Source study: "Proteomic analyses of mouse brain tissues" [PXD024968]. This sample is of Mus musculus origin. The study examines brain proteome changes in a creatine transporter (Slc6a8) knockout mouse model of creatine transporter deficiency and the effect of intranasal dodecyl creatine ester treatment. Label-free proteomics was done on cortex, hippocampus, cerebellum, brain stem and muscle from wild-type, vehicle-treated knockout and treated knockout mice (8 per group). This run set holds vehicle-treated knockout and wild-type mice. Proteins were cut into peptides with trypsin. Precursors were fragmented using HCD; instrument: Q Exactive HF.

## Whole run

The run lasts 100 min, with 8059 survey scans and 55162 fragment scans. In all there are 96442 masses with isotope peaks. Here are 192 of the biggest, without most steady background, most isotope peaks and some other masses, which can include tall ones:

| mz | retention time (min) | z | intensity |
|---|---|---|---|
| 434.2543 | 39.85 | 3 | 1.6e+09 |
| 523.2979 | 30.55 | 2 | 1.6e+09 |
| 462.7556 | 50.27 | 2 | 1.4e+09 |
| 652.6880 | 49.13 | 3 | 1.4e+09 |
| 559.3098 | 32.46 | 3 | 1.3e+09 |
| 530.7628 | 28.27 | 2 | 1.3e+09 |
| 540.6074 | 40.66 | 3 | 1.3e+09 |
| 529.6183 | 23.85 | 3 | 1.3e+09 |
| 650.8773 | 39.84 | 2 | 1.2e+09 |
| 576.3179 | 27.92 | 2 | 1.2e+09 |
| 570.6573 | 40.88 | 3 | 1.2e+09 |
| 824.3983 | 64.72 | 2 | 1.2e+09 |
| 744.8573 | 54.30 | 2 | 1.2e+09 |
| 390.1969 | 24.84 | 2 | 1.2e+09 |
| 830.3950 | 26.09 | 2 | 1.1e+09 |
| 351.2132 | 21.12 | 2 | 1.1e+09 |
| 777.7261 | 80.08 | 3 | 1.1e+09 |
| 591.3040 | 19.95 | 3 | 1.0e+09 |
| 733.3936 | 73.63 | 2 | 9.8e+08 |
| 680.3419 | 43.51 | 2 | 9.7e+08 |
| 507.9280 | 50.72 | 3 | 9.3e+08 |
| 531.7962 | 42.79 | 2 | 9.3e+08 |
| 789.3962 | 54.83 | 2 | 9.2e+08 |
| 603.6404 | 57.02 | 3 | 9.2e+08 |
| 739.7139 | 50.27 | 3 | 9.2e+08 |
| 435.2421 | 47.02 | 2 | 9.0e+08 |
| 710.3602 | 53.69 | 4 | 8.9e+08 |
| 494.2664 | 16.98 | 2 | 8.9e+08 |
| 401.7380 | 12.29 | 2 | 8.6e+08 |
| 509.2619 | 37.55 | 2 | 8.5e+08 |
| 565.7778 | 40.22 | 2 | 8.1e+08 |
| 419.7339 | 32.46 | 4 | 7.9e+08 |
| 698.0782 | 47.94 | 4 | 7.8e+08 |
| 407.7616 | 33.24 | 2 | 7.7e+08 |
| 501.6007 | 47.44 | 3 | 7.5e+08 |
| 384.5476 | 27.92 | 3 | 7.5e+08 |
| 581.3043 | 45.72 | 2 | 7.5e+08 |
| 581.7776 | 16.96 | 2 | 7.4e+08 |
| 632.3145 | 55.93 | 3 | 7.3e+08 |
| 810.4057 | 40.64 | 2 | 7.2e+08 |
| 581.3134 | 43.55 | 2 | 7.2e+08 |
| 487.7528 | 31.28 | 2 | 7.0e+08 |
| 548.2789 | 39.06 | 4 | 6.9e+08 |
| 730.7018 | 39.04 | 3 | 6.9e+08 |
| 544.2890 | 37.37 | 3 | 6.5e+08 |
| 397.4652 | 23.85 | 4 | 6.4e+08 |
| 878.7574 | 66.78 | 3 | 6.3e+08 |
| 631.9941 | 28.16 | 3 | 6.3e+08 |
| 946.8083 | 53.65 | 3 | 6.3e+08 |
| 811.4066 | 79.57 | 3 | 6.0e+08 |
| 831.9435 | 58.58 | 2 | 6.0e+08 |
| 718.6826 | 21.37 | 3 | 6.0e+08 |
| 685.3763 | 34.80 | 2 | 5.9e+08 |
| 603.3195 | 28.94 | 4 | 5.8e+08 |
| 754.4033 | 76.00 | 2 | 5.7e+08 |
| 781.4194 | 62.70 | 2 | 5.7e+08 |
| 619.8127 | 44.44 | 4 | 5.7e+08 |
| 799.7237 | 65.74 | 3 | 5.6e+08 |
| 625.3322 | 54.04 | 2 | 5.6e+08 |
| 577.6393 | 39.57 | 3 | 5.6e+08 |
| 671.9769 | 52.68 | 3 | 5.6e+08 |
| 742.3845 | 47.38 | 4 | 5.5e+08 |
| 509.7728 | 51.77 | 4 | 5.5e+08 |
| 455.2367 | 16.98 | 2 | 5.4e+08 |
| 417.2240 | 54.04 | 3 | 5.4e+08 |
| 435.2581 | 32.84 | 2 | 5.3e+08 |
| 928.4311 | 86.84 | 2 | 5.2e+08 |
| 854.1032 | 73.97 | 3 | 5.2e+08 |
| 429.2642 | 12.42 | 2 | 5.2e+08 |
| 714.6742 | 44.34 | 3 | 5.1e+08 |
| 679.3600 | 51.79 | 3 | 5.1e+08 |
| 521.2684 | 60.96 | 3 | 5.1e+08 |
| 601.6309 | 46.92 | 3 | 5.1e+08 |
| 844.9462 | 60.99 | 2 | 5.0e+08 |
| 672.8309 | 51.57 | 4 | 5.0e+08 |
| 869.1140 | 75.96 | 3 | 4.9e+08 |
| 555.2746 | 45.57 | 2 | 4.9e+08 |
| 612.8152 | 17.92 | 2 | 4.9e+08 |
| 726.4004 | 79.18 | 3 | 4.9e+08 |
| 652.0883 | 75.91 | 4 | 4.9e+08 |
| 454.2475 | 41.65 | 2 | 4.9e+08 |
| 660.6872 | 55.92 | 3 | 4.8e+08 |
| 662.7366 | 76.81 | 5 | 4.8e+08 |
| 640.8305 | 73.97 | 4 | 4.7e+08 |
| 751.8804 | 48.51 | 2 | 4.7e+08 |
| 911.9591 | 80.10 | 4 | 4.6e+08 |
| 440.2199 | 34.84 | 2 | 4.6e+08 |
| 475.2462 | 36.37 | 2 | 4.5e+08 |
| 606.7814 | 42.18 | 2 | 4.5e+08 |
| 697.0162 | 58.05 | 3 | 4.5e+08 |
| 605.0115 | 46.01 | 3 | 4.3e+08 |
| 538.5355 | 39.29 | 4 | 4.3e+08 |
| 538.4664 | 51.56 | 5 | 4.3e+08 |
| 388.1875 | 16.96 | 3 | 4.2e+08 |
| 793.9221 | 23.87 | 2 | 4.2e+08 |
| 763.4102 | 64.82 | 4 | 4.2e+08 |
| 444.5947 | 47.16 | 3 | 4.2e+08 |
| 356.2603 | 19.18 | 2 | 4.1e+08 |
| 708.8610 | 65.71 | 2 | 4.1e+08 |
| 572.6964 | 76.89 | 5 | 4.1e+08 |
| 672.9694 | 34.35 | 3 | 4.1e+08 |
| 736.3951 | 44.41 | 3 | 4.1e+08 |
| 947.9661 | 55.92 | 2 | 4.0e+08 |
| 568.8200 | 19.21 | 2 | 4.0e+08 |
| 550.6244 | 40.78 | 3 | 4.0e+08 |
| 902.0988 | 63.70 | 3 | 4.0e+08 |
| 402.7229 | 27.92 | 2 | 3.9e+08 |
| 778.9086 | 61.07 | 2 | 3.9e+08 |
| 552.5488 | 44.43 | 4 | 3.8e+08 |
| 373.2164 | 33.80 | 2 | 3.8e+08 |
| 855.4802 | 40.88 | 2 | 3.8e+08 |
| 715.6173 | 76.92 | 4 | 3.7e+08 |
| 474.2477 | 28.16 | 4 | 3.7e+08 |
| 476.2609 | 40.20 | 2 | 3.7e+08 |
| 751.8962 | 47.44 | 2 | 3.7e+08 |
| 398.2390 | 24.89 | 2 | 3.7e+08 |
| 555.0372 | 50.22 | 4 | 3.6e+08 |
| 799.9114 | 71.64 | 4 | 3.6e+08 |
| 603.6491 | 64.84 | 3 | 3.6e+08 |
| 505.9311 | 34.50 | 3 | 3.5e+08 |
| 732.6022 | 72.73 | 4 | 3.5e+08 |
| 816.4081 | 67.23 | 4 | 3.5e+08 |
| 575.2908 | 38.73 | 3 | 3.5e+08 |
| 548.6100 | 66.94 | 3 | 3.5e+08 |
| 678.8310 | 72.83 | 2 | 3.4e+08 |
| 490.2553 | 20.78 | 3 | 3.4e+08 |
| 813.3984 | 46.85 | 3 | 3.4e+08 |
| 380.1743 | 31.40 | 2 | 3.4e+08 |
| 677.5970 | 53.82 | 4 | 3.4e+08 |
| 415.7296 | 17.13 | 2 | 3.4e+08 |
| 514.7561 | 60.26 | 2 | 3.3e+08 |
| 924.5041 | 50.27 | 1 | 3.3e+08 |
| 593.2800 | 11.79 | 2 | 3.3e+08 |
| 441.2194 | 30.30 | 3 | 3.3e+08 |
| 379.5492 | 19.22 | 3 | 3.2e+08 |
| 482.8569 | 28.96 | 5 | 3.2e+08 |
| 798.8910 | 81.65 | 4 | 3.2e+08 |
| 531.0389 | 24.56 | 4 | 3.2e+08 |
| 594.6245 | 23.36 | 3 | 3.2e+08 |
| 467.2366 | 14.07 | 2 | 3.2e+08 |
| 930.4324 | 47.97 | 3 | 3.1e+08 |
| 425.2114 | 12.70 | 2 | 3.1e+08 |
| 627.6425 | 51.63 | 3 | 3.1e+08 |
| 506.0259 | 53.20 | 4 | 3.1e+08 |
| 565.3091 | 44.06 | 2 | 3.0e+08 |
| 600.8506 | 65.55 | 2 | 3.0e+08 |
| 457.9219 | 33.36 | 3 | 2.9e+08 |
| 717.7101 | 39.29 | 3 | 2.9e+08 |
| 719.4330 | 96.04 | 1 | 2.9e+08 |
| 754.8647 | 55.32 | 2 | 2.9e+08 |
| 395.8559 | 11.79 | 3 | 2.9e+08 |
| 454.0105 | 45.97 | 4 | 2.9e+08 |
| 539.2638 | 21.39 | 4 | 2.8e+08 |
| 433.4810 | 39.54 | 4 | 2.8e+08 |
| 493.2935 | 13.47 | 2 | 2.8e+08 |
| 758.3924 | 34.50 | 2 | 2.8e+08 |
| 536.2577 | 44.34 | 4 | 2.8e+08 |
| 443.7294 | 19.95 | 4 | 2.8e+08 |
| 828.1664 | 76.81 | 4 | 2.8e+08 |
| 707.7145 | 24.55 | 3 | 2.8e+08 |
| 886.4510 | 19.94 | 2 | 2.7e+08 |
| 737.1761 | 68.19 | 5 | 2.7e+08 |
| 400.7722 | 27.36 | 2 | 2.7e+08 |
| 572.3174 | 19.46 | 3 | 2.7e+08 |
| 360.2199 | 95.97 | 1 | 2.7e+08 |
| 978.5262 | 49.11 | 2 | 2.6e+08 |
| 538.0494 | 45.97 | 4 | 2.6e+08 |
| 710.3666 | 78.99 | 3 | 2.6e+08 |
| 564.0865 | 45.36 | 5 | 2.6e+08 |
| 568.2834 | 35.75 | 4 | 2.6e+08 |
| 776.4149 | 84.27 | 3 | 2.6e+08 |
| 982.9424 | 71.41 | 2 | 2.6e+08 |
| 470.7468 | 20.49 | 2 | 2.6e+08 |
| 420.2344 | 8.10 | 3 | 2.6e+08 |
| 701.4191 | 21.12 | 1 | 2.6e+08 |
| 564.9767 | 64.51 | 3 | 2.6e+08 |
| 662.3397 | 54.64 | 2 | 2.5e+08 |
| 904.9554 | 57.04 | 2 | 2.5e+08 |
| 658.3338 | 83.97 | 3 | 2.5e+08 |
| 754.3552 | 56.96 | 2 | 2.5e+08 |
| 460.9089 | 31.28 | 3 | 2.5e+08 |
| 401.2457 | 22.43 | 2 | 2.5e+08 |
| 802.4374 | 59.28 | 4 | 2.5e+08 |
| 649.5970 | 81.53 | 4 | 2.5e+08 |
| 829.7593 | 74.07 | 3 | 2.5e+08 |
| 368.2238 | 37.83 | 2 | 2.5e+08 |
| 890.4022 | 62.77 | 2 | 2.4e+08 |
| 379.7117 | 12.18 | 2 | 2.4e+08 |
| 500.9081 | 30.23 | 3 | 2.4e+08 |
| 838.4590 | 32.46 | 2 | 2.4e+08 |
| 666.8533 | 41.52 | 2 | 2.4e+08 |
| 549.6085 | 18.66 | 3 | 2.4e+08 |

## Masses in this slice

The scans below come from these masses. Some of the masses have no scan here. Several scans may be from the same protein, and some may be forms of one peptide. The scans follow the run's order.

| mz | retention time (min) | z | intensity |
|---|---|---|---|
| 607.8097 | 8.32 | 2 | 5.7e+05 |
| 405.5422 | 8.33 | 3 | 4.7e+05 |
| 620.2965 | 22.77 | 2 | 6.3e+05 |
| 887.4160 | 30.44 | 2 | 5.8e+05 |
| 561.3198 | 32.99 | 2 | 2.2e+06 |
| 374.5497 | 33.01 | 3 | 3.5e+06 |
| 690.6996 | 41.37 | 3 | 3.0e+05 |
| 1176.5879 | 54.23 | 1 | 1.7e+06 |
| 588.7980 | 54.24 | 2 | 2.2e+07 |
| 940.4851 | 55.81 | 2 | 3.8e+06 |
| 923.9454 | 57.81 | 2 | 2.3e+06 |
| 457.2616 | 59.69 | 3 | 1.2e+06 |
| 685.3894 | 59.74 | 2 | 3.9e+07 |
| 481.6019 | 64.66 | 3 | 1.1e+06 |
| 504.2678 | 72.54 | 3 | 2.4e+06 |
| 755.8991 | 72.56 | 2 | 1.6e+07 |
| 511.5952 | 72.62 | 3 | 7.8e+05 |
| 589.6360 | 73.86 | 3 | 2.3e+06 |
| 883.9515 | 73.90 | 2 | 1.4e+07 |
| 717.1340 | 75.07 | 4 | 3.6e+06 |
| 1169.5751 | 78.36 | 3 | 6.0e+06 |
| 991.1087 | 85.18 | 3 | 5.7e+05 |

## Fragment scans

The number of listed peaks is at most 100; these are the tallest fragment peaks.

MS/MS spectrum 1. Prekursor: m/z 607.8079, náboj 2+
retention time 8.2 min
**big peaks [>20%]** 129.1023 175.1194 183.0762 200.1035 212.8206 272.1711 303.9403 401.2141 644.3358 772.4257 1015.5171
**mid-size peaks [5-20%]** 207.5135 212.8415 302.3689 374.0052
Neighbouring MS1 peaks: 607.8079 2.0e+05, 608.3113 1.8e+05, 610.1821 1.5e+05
Interpreted peaks:
- 175.1194: y1 +R
- 272.1711: y2 +P
- 401.2141: y3 +E
- 644.3358: y6 +GVS
- 772.4257: y7 +K
- 1015.5171: y9 +NE
- 200.1035: b2 +AQ
- 183.0762: b2-NH3
Peptide: AQNEKGVSEPR - 0.99
From: Titin (Ttn, A2ASS6)

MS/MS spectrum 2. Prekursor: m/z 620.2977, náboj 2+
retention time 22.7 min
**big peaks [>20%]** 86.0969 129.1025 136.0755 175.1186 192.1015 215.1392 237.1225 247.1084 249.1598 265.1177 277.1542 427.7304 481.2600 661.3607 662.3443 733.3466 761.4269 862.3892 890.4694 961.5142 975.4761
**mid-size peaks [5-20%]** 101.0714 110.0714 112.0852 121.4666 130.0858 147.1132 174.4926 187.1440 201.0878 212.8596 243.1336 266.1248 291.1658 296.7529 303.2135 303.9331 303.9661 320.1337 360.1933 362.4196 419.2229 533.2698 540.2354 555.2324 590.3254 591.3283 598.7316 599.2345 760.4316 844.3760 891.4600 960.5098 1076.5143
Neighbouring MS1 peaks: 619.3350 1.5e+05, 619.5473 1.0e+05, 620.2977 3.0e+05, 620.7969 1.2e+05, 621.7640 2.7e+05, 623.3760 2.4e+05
Interpreted peaks:
- 147.1132: y1 +K
- 291.1658: y3 +SG
- 419.2229: y4 +Q
- 533.2698: y5 +N
- 733.3466: y7 +AE
- 862.3892: y8 +E
- 975.4761: y9 +I
- 1076.5143: y10 +T
- 265.1177: b2 +YT
- 129.1025: y1-H2O
- 130.0858: y1-NH3
- 844.3760: y8-H2O
- 247.1084: b2-H2O
- 360.1933: b3-H2O
- 237.1225: a2
- 187.1440: TI-CO internal
- 201.0878: EA internal
- 215.1392: TI internal
- 243.1336: IE internal
- 86.0969: imm L/I
- 101.0714: imm Q
- 136.0755: imm Y
Peptide: YTIEAENQSGK - 0.99
From: Titin (Ttn, A2ASS6)
Further peaks fit a co-eluting peptide: YLAEVATGEKR (2+), giving y1 175.1186, b2 277.1542, y2 303.2135, y5 590.3254, y6 661.3607, y7 760.4316, y9 960.5098

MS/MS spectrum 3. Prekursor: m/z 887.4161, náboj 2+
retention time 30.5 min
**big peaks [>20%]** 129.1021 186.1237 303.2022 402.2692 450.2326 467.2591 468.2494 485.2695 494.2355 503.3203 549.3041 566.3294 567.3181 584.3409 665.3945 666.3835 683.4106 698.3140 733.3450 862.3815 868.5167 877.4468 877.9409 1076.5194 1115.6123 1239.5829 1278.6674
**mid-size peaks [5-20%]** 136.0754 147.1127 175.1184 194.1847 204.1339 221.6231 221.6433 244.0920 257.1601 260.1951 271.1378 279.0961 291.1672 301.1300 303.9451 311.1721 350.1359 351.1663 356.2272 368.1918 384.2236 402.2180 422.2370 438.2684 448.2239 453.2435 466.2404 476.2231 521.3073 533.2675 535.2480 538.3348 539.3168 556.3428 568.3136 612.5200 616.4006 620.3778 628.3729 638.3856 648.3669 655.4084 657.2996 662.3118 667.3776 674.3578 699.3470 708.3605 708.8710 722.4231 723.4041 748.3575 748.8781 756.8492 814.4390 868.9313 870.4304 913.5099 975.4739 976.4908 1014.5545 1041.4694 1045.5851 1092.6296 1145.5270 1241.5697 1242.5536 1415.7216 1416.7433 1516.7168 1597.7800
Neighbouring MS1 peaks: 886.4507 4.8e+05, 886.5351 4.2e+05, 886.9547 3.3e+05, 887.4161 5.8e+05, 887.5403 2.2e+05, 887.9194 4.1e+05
Relative to scan 2, the neutral mass is about 534.24 Da heavier. The peaks in common include scan 2's y1, y3, y5, y7, y8, y9 and y10.
Interpreted peaks:
- 147.1127: y1 +K
- 204.1339: y2 +G
- 291.1672: y3 +S
- 533.2675: y5 +NQ
- 662.3118: y6 +E
- 733.3450: y7 +A
- 862.3815: y8 +E
- 975.4739: y9 +I
- 1076.5194: y10 +T
- 1239.5829: y11 +Y
- 279.0961: b2 +YD
- 350.1359: b3 +A
- 535.2480: b5 +GK
- 698.3140: b6 +Y
- 1241.5697: b11
- 129.1021: y1-H2O
- 186.1237: y2-H2O
- 136.0754: imm Y
Peptide: YDAGKYTIEAENQSGK - 0.99
From: Titin (Ttn, A2ASS6)

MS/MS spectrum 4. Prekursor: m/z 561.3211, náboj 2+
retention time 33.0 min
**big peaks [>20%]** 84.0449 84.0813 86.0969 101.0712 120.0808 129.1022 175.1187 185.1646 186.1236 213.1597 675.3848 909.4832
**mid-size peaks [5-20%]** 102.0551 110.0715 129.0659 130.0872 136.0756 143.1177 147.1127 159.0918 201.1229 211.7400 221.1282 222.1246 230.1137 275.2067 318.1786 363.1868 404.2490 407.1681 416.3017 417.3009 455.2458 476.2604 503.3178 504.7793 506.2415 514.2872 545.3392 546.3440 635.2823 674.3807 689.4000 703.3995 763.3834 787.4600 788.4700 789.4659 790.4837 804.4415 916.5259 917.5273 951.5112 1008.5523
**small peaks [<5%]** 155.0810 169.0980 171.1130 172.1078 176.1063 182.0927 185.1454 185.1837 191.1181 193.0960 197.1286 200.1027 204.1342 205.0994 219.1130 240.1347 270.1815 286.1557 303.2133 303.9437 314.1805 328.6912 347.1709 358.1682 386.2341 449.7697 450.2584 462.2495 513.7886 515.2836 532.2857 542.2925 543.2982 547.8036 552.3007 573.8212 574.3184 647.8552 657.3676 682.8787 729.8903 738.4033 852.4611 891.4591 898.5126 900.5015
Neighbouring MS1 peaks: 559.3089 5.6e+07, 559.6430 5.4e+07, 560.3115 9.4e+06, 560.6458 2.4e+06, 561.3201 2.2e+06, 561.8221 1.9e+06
Interpreted peaks:
- 147.1127: y1 +K
- 275.2067: y2 +K
- 404.2490: y3 +E
- 503.3178: y4 +V
- 689.4000: y5 +W
- 852.4611: y6 +Y
- 909.4832: y7 +G
- 455.2458: y7(2+)
- 1008.5523: y8 +V
- 504.7793: y8(2+)
- 213.1597: b2 +IV
- 270.1815: b3 +G
- 129.1022: y1-H2O
- 130.0872: y1-NH3
- 185.1646: a2
- 407.1681: GYW internal
- 506.2415: VGYW internal
- 84.0449: imm E-H2O
- 84.0813: imm K-NH3
- 86.0969: imm L/I
- 102.0551: imm E
- 136.0756: imm Y
- 159.0918: imm W
Peptide: IVGYWVEKK - 0.99
From: Titin (Ttn, A2ASS6)

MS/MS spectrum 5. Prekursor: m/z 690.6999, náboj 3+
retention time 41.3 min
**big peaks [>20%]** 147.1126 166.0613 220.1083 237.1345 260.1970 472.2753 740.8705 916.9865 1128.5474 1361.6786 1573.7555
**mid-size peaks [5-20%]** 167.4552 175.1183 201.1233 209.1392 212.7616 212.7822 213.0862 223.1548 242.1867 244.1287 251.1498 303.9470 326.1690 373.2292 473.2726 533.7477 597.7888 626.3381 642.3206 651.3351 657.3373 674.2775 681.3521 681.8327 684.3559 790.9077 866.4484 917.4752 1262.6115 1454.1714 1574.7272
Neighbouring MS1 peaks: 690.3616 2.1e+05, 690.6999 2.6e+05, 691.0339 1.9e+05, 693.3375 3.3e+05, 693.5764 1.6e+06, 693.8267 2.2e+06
Interpreted peaks:
- 147.1126: y1 +K
- 260.1970: y2 +L
- 472.2753: y4 +PD
- 866.4484: y15(2+)
- 916.9865: y16(2+) +T
- 657.3373: y17(3+) +H
- 237.1345: b2 +VH
- 242.1867: y2-H2O
- 740.8705: b13-H2O(2+)
- 209.1392: a2
- 684.3559: prec-H2O(3+)
- 201.1233: TV internal
- 213.0862: PD internal
- 326.1690: PDL internal
Peptide: VHTNATIRNNEFTVPDLK selected as M+1 - 0.90
From: Titin (Ttn, A2ASS6)

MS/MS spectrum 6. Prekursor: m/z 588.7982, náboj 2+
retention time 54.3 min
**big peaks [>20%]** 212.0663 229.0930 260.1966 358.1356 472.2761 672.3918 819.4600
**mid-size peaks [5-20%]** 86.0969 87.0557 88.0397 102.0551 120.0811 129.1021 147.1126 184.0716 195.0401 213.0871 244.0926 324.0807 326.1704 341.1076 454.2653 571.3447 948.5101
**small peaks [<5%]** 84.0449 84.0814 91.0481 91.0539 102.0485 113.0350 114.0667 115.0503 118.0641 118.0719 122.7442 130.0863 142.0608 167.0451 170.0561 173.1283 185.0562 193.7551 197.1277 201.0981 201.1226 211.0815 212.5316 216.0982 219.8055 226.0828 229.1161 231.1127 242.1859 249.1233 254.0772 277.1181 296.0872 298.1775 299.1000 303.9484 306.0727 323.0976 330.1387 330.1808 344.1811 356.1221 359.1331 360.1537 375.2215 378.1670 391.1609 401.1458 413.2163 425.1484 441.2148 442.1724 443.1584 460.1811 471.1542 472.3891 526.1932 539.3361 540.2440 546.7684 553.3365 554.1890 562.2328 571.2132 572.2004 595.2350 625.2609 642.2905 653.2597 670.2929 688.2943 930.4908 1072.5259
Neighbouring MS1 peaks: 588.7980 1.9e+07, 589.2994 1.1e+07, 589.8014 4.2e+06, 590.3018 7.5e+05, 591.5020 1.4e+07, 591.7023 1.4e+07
Interpreted peaks:
- 147.1126: y1 +K
- 260.1966: y2 +L
- 375.2215: y3 +D
- 472.2761: y4 +P
- 571.3447: y5 +V
- 672.3918: y6 +T
- 819.4600: y7 +F
- 948.5101: y8 +E
- 229.0930: b2 +NN
- 358.1356: b3 +E
- 129.1021: y1-H2O
- 130.0863: y1-NH3
- 242.1859: y2-H2O
- 454.2653: y4-H2O
- 553.3365: y5-H2O
- 930.4908: y8-H2O
- 211.0815: b2-H2O
- 212.0663: b2-NH3
- 341.1076: b3-NH3
- 688.2943: b6-NH3
- 87.0557: a1
- 201.0981: a2
- 330.1387: a3
- 173.1283: TV-CO internal
- 197.1277: VP internal
- 201.1226: TV internal
- 213.0871: PD internal
- 216.0982: NE-CO internal
- 226.0828: NE-H2O internal
- 229.1161: DL internal
- 231.1127: FT-H2O internal
- 244.0926: NE internal
- 249.1233: FT internal
- 277.1181: EF internal
- 298.1775: TVP internal
- 326.1704: PDL internal
- 360.1537: EFT-H2O internal
- 378.1670: EFT internal
- 391.1609: NEF internal
- 84.0449: imm E-H2O
- 84.0814: imm K-NH3
- 86.0969: imm L/I
- 88.0397: imm D
- 102.0551: imm E
- 120.0811: imm F
Peptide: NNEFTVPDLK - 0.99
From: Titin (Ttn, A2ASS6)

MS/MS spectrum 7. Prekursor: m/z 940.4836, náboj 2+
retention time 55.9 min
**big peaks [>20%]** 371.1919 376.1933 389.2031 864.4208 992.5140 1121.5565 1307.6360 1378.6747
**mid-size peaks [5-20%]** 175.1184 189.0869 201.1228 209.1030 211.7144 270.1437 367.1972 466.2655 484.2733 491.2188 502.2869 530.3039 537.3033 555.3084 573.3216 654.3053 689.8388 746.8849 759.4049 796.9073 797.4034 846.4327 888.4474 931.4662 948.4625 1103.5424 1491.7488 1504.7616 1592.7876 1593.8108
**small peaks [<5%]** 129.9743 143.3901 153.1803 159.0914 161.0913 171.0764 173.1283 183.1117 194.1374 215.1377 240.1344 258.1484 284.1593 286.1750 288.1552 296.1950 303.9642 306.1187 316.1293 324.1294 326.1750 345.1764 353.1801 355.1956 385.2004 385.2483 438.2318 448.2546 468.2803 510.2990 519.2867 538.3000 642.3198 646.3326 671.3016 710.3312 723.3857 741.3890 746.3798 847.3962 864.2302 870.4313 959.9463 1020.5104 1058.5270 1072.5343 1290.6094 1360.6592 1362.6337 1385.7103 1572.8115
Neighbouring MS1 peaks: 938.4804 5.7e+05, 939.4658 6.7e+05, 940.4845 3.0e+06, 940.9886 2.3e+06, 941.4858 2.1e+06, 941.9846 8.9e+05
Interpreted peaks:
- 175.1184: y1 +R
- 376.1933: y4 +GGS
- 491.2188: y5 +D
- 864.4208: y8 +PLY
- 992.5140: y9 +K
- 1121.5565: y10 +E
- 1307.6360: y11 +W
- 1378.6747: y12 +A
- 689.8388: y12(2+)
- 1491.7488: y13 +L
- 746.3798: y13(2+)
- 1592.7876: y14 +T
- 796.9073: y14(2+)
- 846.4327: y15(2+) +V
- 189.0869: b2 +ST
- 288.1552: b3 +V
- 389.2031: b4 +T
- 502.2869: b5 +L
- 573.3216: b6 +A
- 759.4049: b7 +W
- 888.4474: b8 +E
- 1504.7616: b13
- 847.3962: y8-NH3
- 1103.5424: y10-H2O
- 1290.6094: y11-NH3
- 1360.6592: y12-H2O
- 171.0764: b2-H2O
- 270.1437: b3-H2O
- 371.1919: b4-H2O
- 484.2733: b5-H2O
- 555.3084: b6-H2O
- 741.3890: b7-H2O
- 870.4313: b8-H2O
- 161.0913: a2
- 931.4662: prec-H2O(2+)
- 173.1283: TV-CO internal
- 183.1117: TV-H2O internal
- 201.1228: TV internal
- 215.1377: TL internal
- 286.1750: TLA internal
- 316.1293: WE internal
- 355.1956: EKP internal
- 468.2803: EKPL internal
- 159.0914: imm W
- 746.8849: y13(2+) iso1
- 797.4034: y14(2+) iso1
Peptide: STVTLAWEKPLYDGGSR - 0.99
From: Titin (Ttn, A2ASS6)

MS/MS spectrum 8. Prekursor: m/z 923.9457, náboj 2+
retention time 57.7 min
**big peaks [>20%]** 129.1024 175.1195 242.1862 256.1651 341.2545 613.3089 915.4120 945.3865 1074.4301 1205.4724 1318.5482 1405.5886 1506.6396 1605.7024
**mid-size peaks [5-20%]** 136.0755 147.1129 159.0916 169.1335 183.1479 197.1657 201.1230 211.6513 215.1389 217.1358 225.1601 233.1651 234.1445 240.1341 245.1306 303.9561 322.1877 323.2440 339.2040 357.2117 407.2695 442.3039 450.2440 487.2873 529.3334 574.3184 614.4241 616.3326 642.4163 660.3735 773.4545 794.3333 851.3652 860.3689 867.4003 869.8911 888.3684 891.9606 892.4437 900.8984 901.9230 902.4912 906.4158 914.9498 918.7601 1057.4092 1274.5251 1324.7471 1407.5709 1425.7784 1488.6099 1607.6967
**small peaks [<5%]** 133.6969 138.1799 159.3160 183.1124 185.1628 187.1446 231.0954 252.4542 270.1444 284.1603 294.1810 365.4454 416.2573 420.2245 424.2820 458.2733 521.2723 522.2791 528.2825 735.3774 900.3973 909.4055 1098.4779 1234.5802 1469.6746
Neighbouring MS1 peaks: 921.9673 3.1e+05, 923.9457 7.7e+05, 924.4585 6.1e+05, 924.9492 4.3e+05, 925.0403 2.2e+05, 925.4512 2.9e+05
Interpreted peaks:
- 175.1195: y1 +R
- 322.1877: y2 +F
- 450.2440: y3 +Q
- 613.3089: y4 +Y
- 888.3684: y6 +C[Carbamidomethyl]D
- 945.3865: y7 +G
- 1074.4301: y8 +E
- 1205.4724: y9 +M
- 1318.5482: y10 +L
- 1405.5886: y11 +S
- 1506.6396: y12 +T
- 1605.7024: y13 +V
- 867.4003: y14(2+) +K
- 242.1862: b2 +LK
- 341.2545: b3 +V
- 442.3039: b4 +T
- 529.3334: b5 +S
- 642.4163: b6 +L
- 773.4545: b7 +M
- 902.4912: b8 +E
- 1234.5802: b11 +GC[Carbamidomethyl]D
- 1057.4092: y8-NH3
- 1488.6099: y12-H2O
- 225.1601: b2-NH3
- 323.2440: b3-H2O
- 614.4241: a6
- 183.1124: VT-H2O internal
- 201.1230: VT internal
- 217.1358: LM-CO internal
- 245.1306: LM internal
- 136.0755: imm Y
Peptide: LKVTSLMEGC[Carbamidomethyl]DYQFR - 0.99
From: Titin (Ttn, A2ASS6)

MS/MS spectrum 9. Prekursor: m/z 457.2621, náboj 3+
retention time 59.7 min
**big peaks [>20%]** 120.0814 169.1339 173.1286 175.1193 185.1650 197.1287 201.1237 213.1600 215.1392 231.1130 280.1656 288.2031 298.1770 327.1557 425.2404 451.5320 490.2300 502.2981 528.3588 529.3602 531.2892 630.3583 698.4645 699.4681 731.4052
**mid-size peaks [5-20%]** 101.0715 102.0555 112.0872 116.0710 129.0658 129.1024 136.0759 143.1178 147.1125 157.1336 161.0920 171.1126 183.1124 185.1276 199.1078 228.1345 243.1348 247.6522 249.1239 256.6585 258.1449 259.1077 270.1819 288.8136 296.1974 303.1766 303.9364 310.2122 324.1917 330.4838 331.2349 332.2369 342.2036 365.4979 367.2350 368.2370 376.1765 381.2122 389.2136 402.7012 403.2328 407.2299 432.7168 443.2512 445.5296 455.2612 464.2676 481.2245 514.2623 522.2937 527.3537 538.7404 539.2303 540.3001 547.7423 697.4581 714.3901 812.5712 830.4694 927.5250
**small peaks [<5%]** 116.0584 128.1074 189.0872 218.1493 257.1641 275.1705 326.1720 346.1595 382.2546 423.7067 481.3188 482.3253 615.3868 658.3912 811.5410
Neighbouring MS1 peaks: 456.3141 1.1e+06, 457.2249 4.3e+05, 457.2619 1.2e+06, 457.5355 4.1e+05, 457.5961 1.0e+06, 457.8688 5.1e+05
Interpreted peaks:
- 175.1193: y1 +R
- 288.2031: y2 +L
- 403.2328: y3 +D
- 531.2892: y4 +Q
- 630.3583: y5 +V
- 731.4052: y6 +T
- 830.4694: y7 +V
- 927.5250: y8 +P
- 464.2676: y8(2+)
- 243.1348: b2 +EI
- 342.2036: b3 +V
- 443.2512: b4 +T
- 540.3001: b5 +P
- 514.2623: y4-NH3
- 407.2299: y7-NH3(2+)
- 455.2612: y8-H2O(2+)
- 324.1917: b3-H2O
- 425.2404: b4-H2O
- 522.2937: b5-H2O
- 102.0555: a1
- 215.1392: a2
- 280.1656: VTP-H2O internal
- 298.1770: VTP internal
- 101.0715: imm Q
- 112.0872: imm R-NH3
Peptide: EIVTPVTVQDLR - 0.99
From: Titin (Ttn, A2ASS6)

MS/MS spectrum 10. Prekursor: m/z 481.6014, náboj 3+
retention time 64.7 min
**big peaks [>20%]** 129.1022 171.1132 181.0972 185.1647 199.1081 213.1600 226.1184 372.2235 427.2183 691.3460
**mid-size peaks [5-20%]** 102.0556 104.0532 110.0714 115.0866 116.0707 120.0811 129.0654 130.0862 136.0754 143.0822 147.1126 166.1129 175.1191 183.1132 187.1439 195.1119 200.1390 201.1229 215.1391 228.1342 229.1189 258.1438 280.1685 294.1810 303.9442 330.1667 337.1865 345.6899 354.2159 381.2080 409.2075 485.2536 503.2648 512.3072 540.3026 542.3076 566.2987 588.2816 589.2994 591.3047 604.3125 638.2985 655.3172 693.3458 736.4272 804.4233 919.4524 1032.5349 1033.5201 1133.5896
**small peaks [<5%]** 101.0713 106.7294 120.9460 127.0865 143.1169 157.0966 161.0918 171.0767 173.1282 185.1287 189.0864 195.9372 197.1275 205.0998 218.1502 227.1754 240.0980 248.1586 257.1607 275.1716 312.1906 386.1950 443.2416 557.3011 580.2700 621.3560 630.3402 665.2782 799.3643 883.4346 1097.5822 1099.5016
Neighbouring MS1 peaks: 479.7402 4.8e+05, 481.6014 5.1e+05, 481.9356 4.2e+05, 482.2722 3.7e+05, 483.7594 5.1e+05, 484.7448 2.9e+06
Interpreted peaks:
- 147.1126: y1 +K
- 275.1716: y2 +Q
- 372.2235: y3 +P
- 503.2648: y4 +M
- 604.3125: y5 +T
- 691.3460: y6 +S
- 804.4233: y7 +L
- 919.4524: y8 +D
- 1032.5349: y9 +I
- 1133.5896: y10 +T
- 213.1600: b2 +VL
- 129.1022: y1-H2O
- 130.0862: y1-NH3
- 257.1607: y2-H2O
- 258.1438: y2-NH3
- 354.2159: y3-H2O
- 485.2536: y4-H2O
- 621.3560: b6-H2O
- 185.1647: a2
- 294.1810: LPT-H2O internal
- 312.1906: LPT internal
- 330.1667: TID internal
- 427.2183: PTID internal
- 540.3026: PTIDL internal
- 101.0713: imm Q
- 104.0532: imm M
Peptide: VLPTIDLSTMPQK - 0.99
From: Titin (Ttn, A2ASS6)

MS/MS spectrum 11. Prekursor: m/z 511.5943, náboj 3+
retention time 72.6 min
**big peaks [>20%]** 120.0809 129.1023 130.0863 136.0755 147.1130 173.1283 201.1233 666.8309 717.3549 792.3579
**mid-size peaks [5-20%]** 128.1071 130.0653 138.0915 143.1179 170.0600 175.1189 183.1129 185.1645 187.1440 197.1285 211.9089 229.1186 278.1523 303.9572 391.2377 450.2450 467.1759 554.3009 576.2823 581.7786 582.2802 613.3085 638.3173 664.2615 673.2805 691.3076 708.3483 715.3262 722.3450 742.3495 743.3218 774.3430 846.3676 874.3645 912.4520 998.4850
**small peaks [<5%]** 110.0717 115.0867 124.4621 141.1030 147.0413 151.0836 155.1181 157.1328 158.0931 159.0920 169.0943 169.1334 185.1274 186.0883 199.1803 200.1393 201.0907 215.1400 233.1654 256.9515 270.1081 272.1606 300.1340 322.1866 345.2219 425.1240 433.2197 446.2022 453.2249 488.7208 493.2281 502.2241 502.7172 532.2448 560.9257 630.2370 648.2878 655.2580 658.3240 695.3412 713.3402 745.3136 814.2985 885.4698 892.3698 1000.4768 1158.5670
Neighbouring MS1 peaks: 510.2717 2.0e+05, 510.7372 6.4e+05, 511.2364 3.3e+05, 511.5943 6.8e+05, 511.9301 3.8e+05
Interpreted peaks:
- 175.1189: y1 +R
- 322.1866: y2 +F
- 450.2450: y3 +Q
- 613.3085: y4 +Y
- 742.3495: y5 +E
- 912.4520: y7 +GL
- 532.2448: y8(2+) +E[Cation:Na]
- 581.7786: y9(2+) +V
- 638.3173: y10(2+) +L
- 666.8309: y11(2+) +G
- 717.3549: y12(2+) +T
- 201.1233: b2 +VT
- 158.0931: y1-NH3
- 433.2197: y3-NH3
- 658.3240: y11-NH3(2+)
- 708.3483: y12-H2O(2+)
- 183.1129: b2-H2O
- 173.1283: a2
- 272.1606: TGL internal
- 120.0809: imm F
- 136.0755: imm Y
- 582.2802: y9(2+) iso1
Peptide: VTGLVEGLEYQFR, carrying a sodium ion in place of a proton (+21.982 Da) at an undetermined site - 0.90
From: Titin (Ttn, A2ASS6)

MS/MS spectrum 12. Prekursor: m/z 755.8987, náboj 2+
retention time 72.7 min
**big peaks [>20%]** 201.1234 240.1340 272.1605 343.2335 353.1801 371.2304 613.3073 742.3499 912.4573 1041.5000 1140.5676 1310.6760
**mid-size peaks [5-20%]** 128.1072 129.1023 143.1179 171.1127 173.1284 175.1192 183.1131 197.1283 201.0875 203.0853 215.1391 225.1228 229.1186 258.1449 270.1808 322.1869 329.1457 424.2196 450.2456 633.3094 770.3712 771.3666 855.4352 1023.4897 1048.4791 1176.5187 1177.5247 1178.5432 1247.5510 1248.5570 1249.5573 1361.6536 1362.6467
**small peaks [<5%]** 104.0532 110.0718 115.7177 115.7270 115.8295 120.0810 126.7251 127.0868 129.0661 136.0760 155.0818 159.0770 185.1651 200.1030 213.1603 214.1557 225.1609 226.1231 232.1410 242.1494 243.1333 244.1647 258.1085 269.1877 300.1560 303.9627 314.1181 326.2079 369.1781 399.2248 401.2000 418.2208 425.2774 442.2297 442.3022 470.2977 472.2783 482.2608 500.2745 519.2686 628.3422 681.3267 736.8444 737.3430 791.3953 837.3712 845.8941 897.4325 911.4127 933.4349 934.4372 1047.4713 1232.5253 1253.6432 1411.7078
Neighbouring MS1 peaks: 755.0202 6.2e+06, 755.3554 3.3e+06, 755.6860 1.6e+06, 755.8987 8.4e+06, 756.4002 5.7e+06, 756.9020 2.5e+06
Compared with scan 11, this peptide measures about 21.98 Da lighter. The peaks in common include that scan's b2, y1, y2, y3, y4, y5 and y7.
Interpreted peaks:
- 175.1192: y1 +R
- 322.1869: y2 +F
- 450.2456: y3 +Q
- 613.3073: y4 +Y
- 742.3499: y5 +E
- 855.4352: y6 +L
- 912.4573: y7 +G
- 1041.5000: y8 +E
- 1140.5676: y9 +V
- 1253.6432: y10 +L
- 1310.6760: y11 +G
- 201.1234: b2 +VT
- 258.1449: b3 +G
- 371.2304: b4 +L
- 470.2977: b5 +V
- 1023.4897: y8-H2O
- 183.1131: b2-H2O
- 240.1340: b3-H2O
- 173.1284: a2
- 343.2335: a4
- 442.3022: a5
- 143.1179: GL-CO internal
- 159.0770: TG internal
- 171.1127: GL internal
- 185.1651: LV-CO internal
- 213.1603: LV internal
- 229.1186: VE internal
- 270.1808: GLV internal
- 272.1605: TGL internal
- 300.1560: EGL internal
- 399.2248: GLVE internal
- 120.0810: imm F
- 136.0760: imm Y
Peptide: VTGLVEGLEYQFR - 0.99
From: Titin (Ttn, A2ASS6)
Further peaks fit a co-eluting peptide: ELQAMAEQLAENYHNTWGR (3+), giving y2 232.1410, b2 243.1333, y3 418.2208, b4 442.2297, y4 519.2686, y5 633.3094, y6 770.3712, y7 933.4349, y8 1047.4713, y9 1176.5187, y10 1247.5510

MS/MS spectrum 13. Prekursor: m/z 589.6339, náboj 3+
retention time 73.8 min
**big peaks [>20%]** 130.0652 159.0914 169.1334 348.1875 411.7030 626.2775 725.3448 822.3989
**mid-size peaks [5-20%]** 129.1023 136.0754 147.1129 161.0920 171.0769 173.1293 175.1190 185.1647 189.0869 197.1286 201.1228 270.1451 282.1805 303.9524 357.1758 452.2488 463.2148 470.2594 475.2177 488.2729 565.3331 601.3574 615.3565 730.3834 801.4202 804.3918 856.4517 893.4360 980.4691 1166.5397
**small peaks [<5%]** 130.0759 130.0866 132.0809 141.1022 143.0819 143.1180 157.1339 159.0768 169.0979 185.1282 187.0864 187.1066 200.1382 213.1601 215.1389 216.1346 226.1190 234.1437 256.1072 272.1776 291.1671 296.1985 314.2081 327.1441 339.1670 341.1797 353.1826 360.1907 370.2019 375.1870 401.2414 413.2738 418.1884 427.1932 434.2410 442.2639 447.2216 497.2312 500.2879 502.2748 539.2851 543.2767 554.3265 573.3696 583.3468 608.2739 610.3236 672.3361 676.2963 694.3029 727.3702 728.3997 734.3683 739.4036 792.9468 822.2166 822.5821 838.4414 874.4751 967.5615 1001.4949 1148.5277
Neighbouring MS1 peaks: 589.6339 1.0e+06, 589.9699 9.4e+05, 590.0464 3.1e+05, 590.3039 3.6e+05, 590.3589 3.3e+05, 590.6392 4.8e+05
Interpreted peaks:
- 147.1129: y1 +K
- 234.1437: y2 +S
- 291.1671: y3 +G
- 348.1875: y4 +G
- 463.2148: y5 +D
- 626.2775: y6 +Y
- 725.3448: y7 +V
- 822.3989: y8 +P
- 411.7030: y8(2+)
- 893.4360: y9 +A
- 447.2216: y9(2+)
- 980.4691: y10 +S
- 1166.5397: y11 +W
- 189.0869: b2 +ST
- 375.1870: b4 +VS
- 488.2729: b5 +L
- 601.3574: b6 +I
- 129.1023: y1-H2O
- 130.0866: y1-NH3
- 216.1346: y2-H2O
- 804.3918: y8-H2O
- 1148.5277: y11-H2O
- 171.0769: b2-H2O
- 270.1451: b3-H2O
- 357.1758: b4-H2O
- 470.2594: b5-H2O
- 583.3468: b6-H2O
- 856.4517: b8-H2O
- 161.0920: a2
- 141.1022: AP-CO internal
- 159.0768: SA internal
- 169.0979: AP internal
- 169.1334: PV-CO internal
- 173.1293: TV-CO internal
- 187.1066: VS internal
- 197.1286: PV internal
- 201.1228: TV internal
- 296.1985: SLI-H2O internal
- 314.2081: SLI internal
- 360.1907: PVY internal
- 401.2414: TVSL internal
- 413.2738: VSLI internal
- 475.2177: PVYD internal
- 500.2879: SLIW internal
- 136.0754: imm Y
- 159.0914: imm W
Peptide: STVSLIWSAPVYDGGSK - 0.90
From: Titin (Ttn, A2ASS6)

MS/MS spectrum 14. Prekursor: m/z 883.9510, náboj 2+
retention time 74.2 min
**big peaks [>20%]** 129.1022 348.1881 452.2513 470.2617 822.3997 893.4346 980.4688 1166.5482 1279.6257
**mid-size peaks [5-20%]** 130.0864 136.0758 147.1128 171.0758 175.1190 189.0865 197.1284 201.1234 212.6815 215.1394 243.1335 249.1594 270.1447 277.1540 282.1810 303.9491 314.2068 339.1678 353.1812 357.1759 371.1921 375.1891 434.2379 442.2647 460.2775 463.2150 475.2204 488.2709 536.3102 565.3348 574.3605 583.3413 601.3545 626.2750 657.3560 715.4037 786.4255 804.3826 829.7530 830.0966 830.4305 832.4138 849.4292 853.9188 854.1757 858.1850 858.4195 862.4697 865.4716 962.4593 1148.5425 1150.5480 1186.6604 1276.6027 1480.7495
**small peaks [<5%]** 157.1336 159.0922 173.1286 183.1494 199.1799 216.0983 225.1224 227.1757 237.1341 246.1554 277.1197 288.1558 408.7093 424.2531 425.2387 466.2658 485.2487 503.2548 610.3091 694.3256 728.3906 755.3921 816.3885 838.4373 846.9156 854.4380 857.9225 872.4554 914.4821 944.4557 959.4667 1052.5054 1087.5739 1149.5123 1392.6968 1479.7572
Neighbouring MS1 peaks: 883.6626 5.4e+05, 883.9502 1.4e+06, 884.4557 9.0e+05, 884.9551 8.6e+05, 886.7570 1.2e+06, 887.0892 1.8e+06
The same neutral mass as scan 13, in a different charge state and at about the same time. The peaks in common include that scan's y1, y4, y5, y6, y8, y9, y10 and y11.
Interpreted peaks:
- 147.1128: y1 +K
- 348.1881: y4 +GGS
- 463.2150: y5 +D
- 626.2750: y6 +Y
- 822.3997: y8 +PV
- 893.4346: y9 +A
- 980.4688: y10 +S
- 1166.5482: y11 +W
- 1279.6257: y12 +I
- 1479.7572: y14 +SL
- 189.0865: b2 +ST
- 288.1558: b3 +V
- 375.1891: b4 +S
- 488.2709: b5 +L
- 601.3545: b6 +I
- 129.1022: y1-H2O
- 130.0864: y1-NH3
- 804.3826: y8-H2O
- 962.4593: y10-H2O
- 1148.5425: y11-H2O
- 1149.5123: y11-NH3
- 171.0758: b2-H2O
- 270.1447: b3-H2O
- 357.1759: b4-H2O
- 470.2617: b5-H2O
- 583.3413: b6-H2O
- 460.2775: a5
- 173.1286: TV-CO internal
- 197.1284: PV internal
- 199.1799: LI-CO internal
- 201.1234: TV internal
- 227.1757: LI internal
- 314.2068: SLI internal
- 475.2204: PVYD internal
- 136.0758: imm Y
- 159.0922: imm W
- 1480.7495: y14 iso1
Peptide: STVSLIWSAPVYDGGSK - 0.99
From: Titin (Ttn, A2ASS6)

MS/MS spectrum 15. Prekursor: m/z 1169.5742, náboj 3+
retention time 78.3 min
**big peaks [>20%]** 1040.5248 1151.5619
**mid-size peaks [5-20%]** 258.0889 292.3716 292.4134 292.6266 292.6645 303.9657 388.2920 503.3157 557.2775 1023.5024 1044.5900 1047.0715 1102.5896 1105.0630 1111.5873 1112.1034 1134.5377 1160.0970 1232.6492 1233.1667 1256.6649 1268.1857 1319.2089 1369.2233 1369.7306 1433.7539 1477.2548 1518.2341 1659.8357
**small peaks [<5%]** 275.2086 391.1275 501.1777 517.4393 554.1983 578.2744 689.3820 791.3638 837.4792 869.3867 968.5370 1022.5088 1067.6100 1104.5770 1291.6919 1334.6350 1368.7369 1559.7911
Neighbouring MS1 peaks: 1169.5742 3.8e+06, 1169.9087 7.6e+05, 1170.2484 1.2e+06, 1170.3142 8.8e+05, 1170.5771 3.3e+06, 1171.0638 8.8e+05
Interpreted peaks:
- 275.2086: y2 +KK
- 388.2920: y3 +L
- 503.3157: y4 +D
- 689.3820: y6 +AD
- 1044.5900: y9 +LEL
- 1256.6649: y11 +PD
- 1369.7306: y12 +I
- 1047.0715: y18(2+)
- 1111.5873: y19(2+) +E
- 1232.6492: y21(2+) +EI
- 1268.1857: y22(2+) +A
- 1369.2233: y24(2+) +TT
- 1433.7539: y25(2+) +E
- 1477.2548: y26(2+) +S
- 1659.8357: y29(2+) +SDY
- 391.1275: b4
- 554.1983: b5 +Y
- 1102.5896: y19-H2O(2+)
- 258.0889: b3-H2O
Peptide: GMSDYSETTAEIEPVERLEIPDLELADDLKK - 0.99
From: Titin (Ttn, A2ASS6)

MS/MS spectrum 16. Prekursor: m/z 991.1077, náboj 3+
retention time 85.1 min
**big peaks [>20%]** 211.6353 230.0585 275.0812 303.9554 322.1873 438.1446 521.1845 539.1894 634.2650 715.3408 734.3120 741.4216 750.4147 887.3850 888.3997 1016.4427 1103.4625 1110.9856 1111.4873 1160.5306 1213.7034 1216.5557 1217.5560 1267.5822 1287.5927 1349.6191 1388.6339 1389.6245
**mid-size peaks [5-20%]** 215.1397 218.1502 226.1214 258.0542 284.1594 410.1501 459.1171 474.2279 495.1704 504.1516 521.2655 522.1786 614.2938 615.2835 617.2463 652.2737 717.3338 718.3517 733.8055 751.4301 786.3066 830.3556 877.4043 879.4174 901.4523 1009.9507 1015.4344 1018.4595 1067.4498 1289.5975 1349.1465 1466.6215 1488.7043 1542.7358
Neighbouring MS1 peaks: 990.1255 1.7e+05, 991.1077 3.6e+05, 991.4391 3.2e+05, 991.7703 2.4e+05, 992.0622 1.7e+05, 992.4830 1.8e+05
Interpreted peaks: no assignments
Peptide: unassigned

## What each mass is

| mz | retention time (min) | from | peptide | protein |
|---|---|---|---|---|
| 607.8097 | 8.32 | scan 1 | AQNEKGVSEPR | Ttn |
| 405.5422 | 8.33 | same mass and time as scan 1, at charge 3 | AQNEKGVSEPR | Ttn |
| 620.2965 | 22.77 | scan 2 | YTIEAENQSGK | Ttn |
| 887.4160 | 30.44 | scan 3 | YDAGKYTIEAENQSGK | Ttn |
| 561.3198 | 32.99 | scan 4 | IVGYWVEKK | Ttn |
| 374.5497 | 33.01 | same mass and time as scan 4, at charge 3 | IVGYWVEKK | Ttn |
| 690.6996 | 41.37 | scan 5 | VHTNATIRNNEFTVPDLK selected as M+1 | Ttn |
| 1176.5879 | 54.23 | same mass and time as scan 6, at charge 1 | NNEFTVPDLK | Ttn |
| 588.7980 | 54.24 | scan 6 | NNEFTVPDLK | Ttn |
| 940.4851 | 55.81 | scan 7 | STVTLAWEKPLYDGGSR | Ttn |
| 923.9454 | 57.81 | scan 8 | LKVTSLMEGC[Carbamidomethyl]DYQFR | Ttn |
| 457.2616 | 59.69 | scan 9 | EIVTPVTVQDLR | Ttn |
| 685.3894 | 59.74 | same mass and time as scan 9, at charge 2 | EIVTPVTVQDLR | Ttn |
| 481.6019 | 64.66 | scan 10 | VLPTIDLSTMPQK | Ttn |
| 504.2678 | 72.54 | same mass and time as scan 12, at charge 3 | VTGLVEGLEYQFR | Ttn |
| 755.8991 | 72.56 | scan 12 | VTGLVEGLEYQFR | Ttn |
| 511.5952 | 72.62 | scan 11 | VTGLVEGLEYQFR and a sodium ion in place of a proton (+21.982 Da), position not fixed by the fragments | Ttn |
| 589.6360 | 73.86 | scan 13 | STVSLIWSAPVYDGGSK | Ttn |
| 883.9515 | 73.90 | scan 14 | STVSLIWSAPVYDGGSK | Ttn |
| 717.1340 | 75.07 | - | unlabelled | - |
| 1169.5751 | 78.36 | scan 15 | GMSDYSETTAEIEPVERLEIPDLELADDLKK | Ttn |
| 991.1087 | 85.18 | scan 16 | unlabelled | - |

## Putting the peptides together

- Scans 1, 2, 3, 4, 5, 6, 7, 8, 9, 10, 11, 12, 13, 14 and 15: 13 peptides of Titin (Ttn, A2ASS6). These scans cover residues 30661-30669, 30691-30703, 30742-30758, 31089-31103, 31180-31197, 31213-31243, 31299-31314, 31438-31454 and 31500-31535 of its 35213 residues.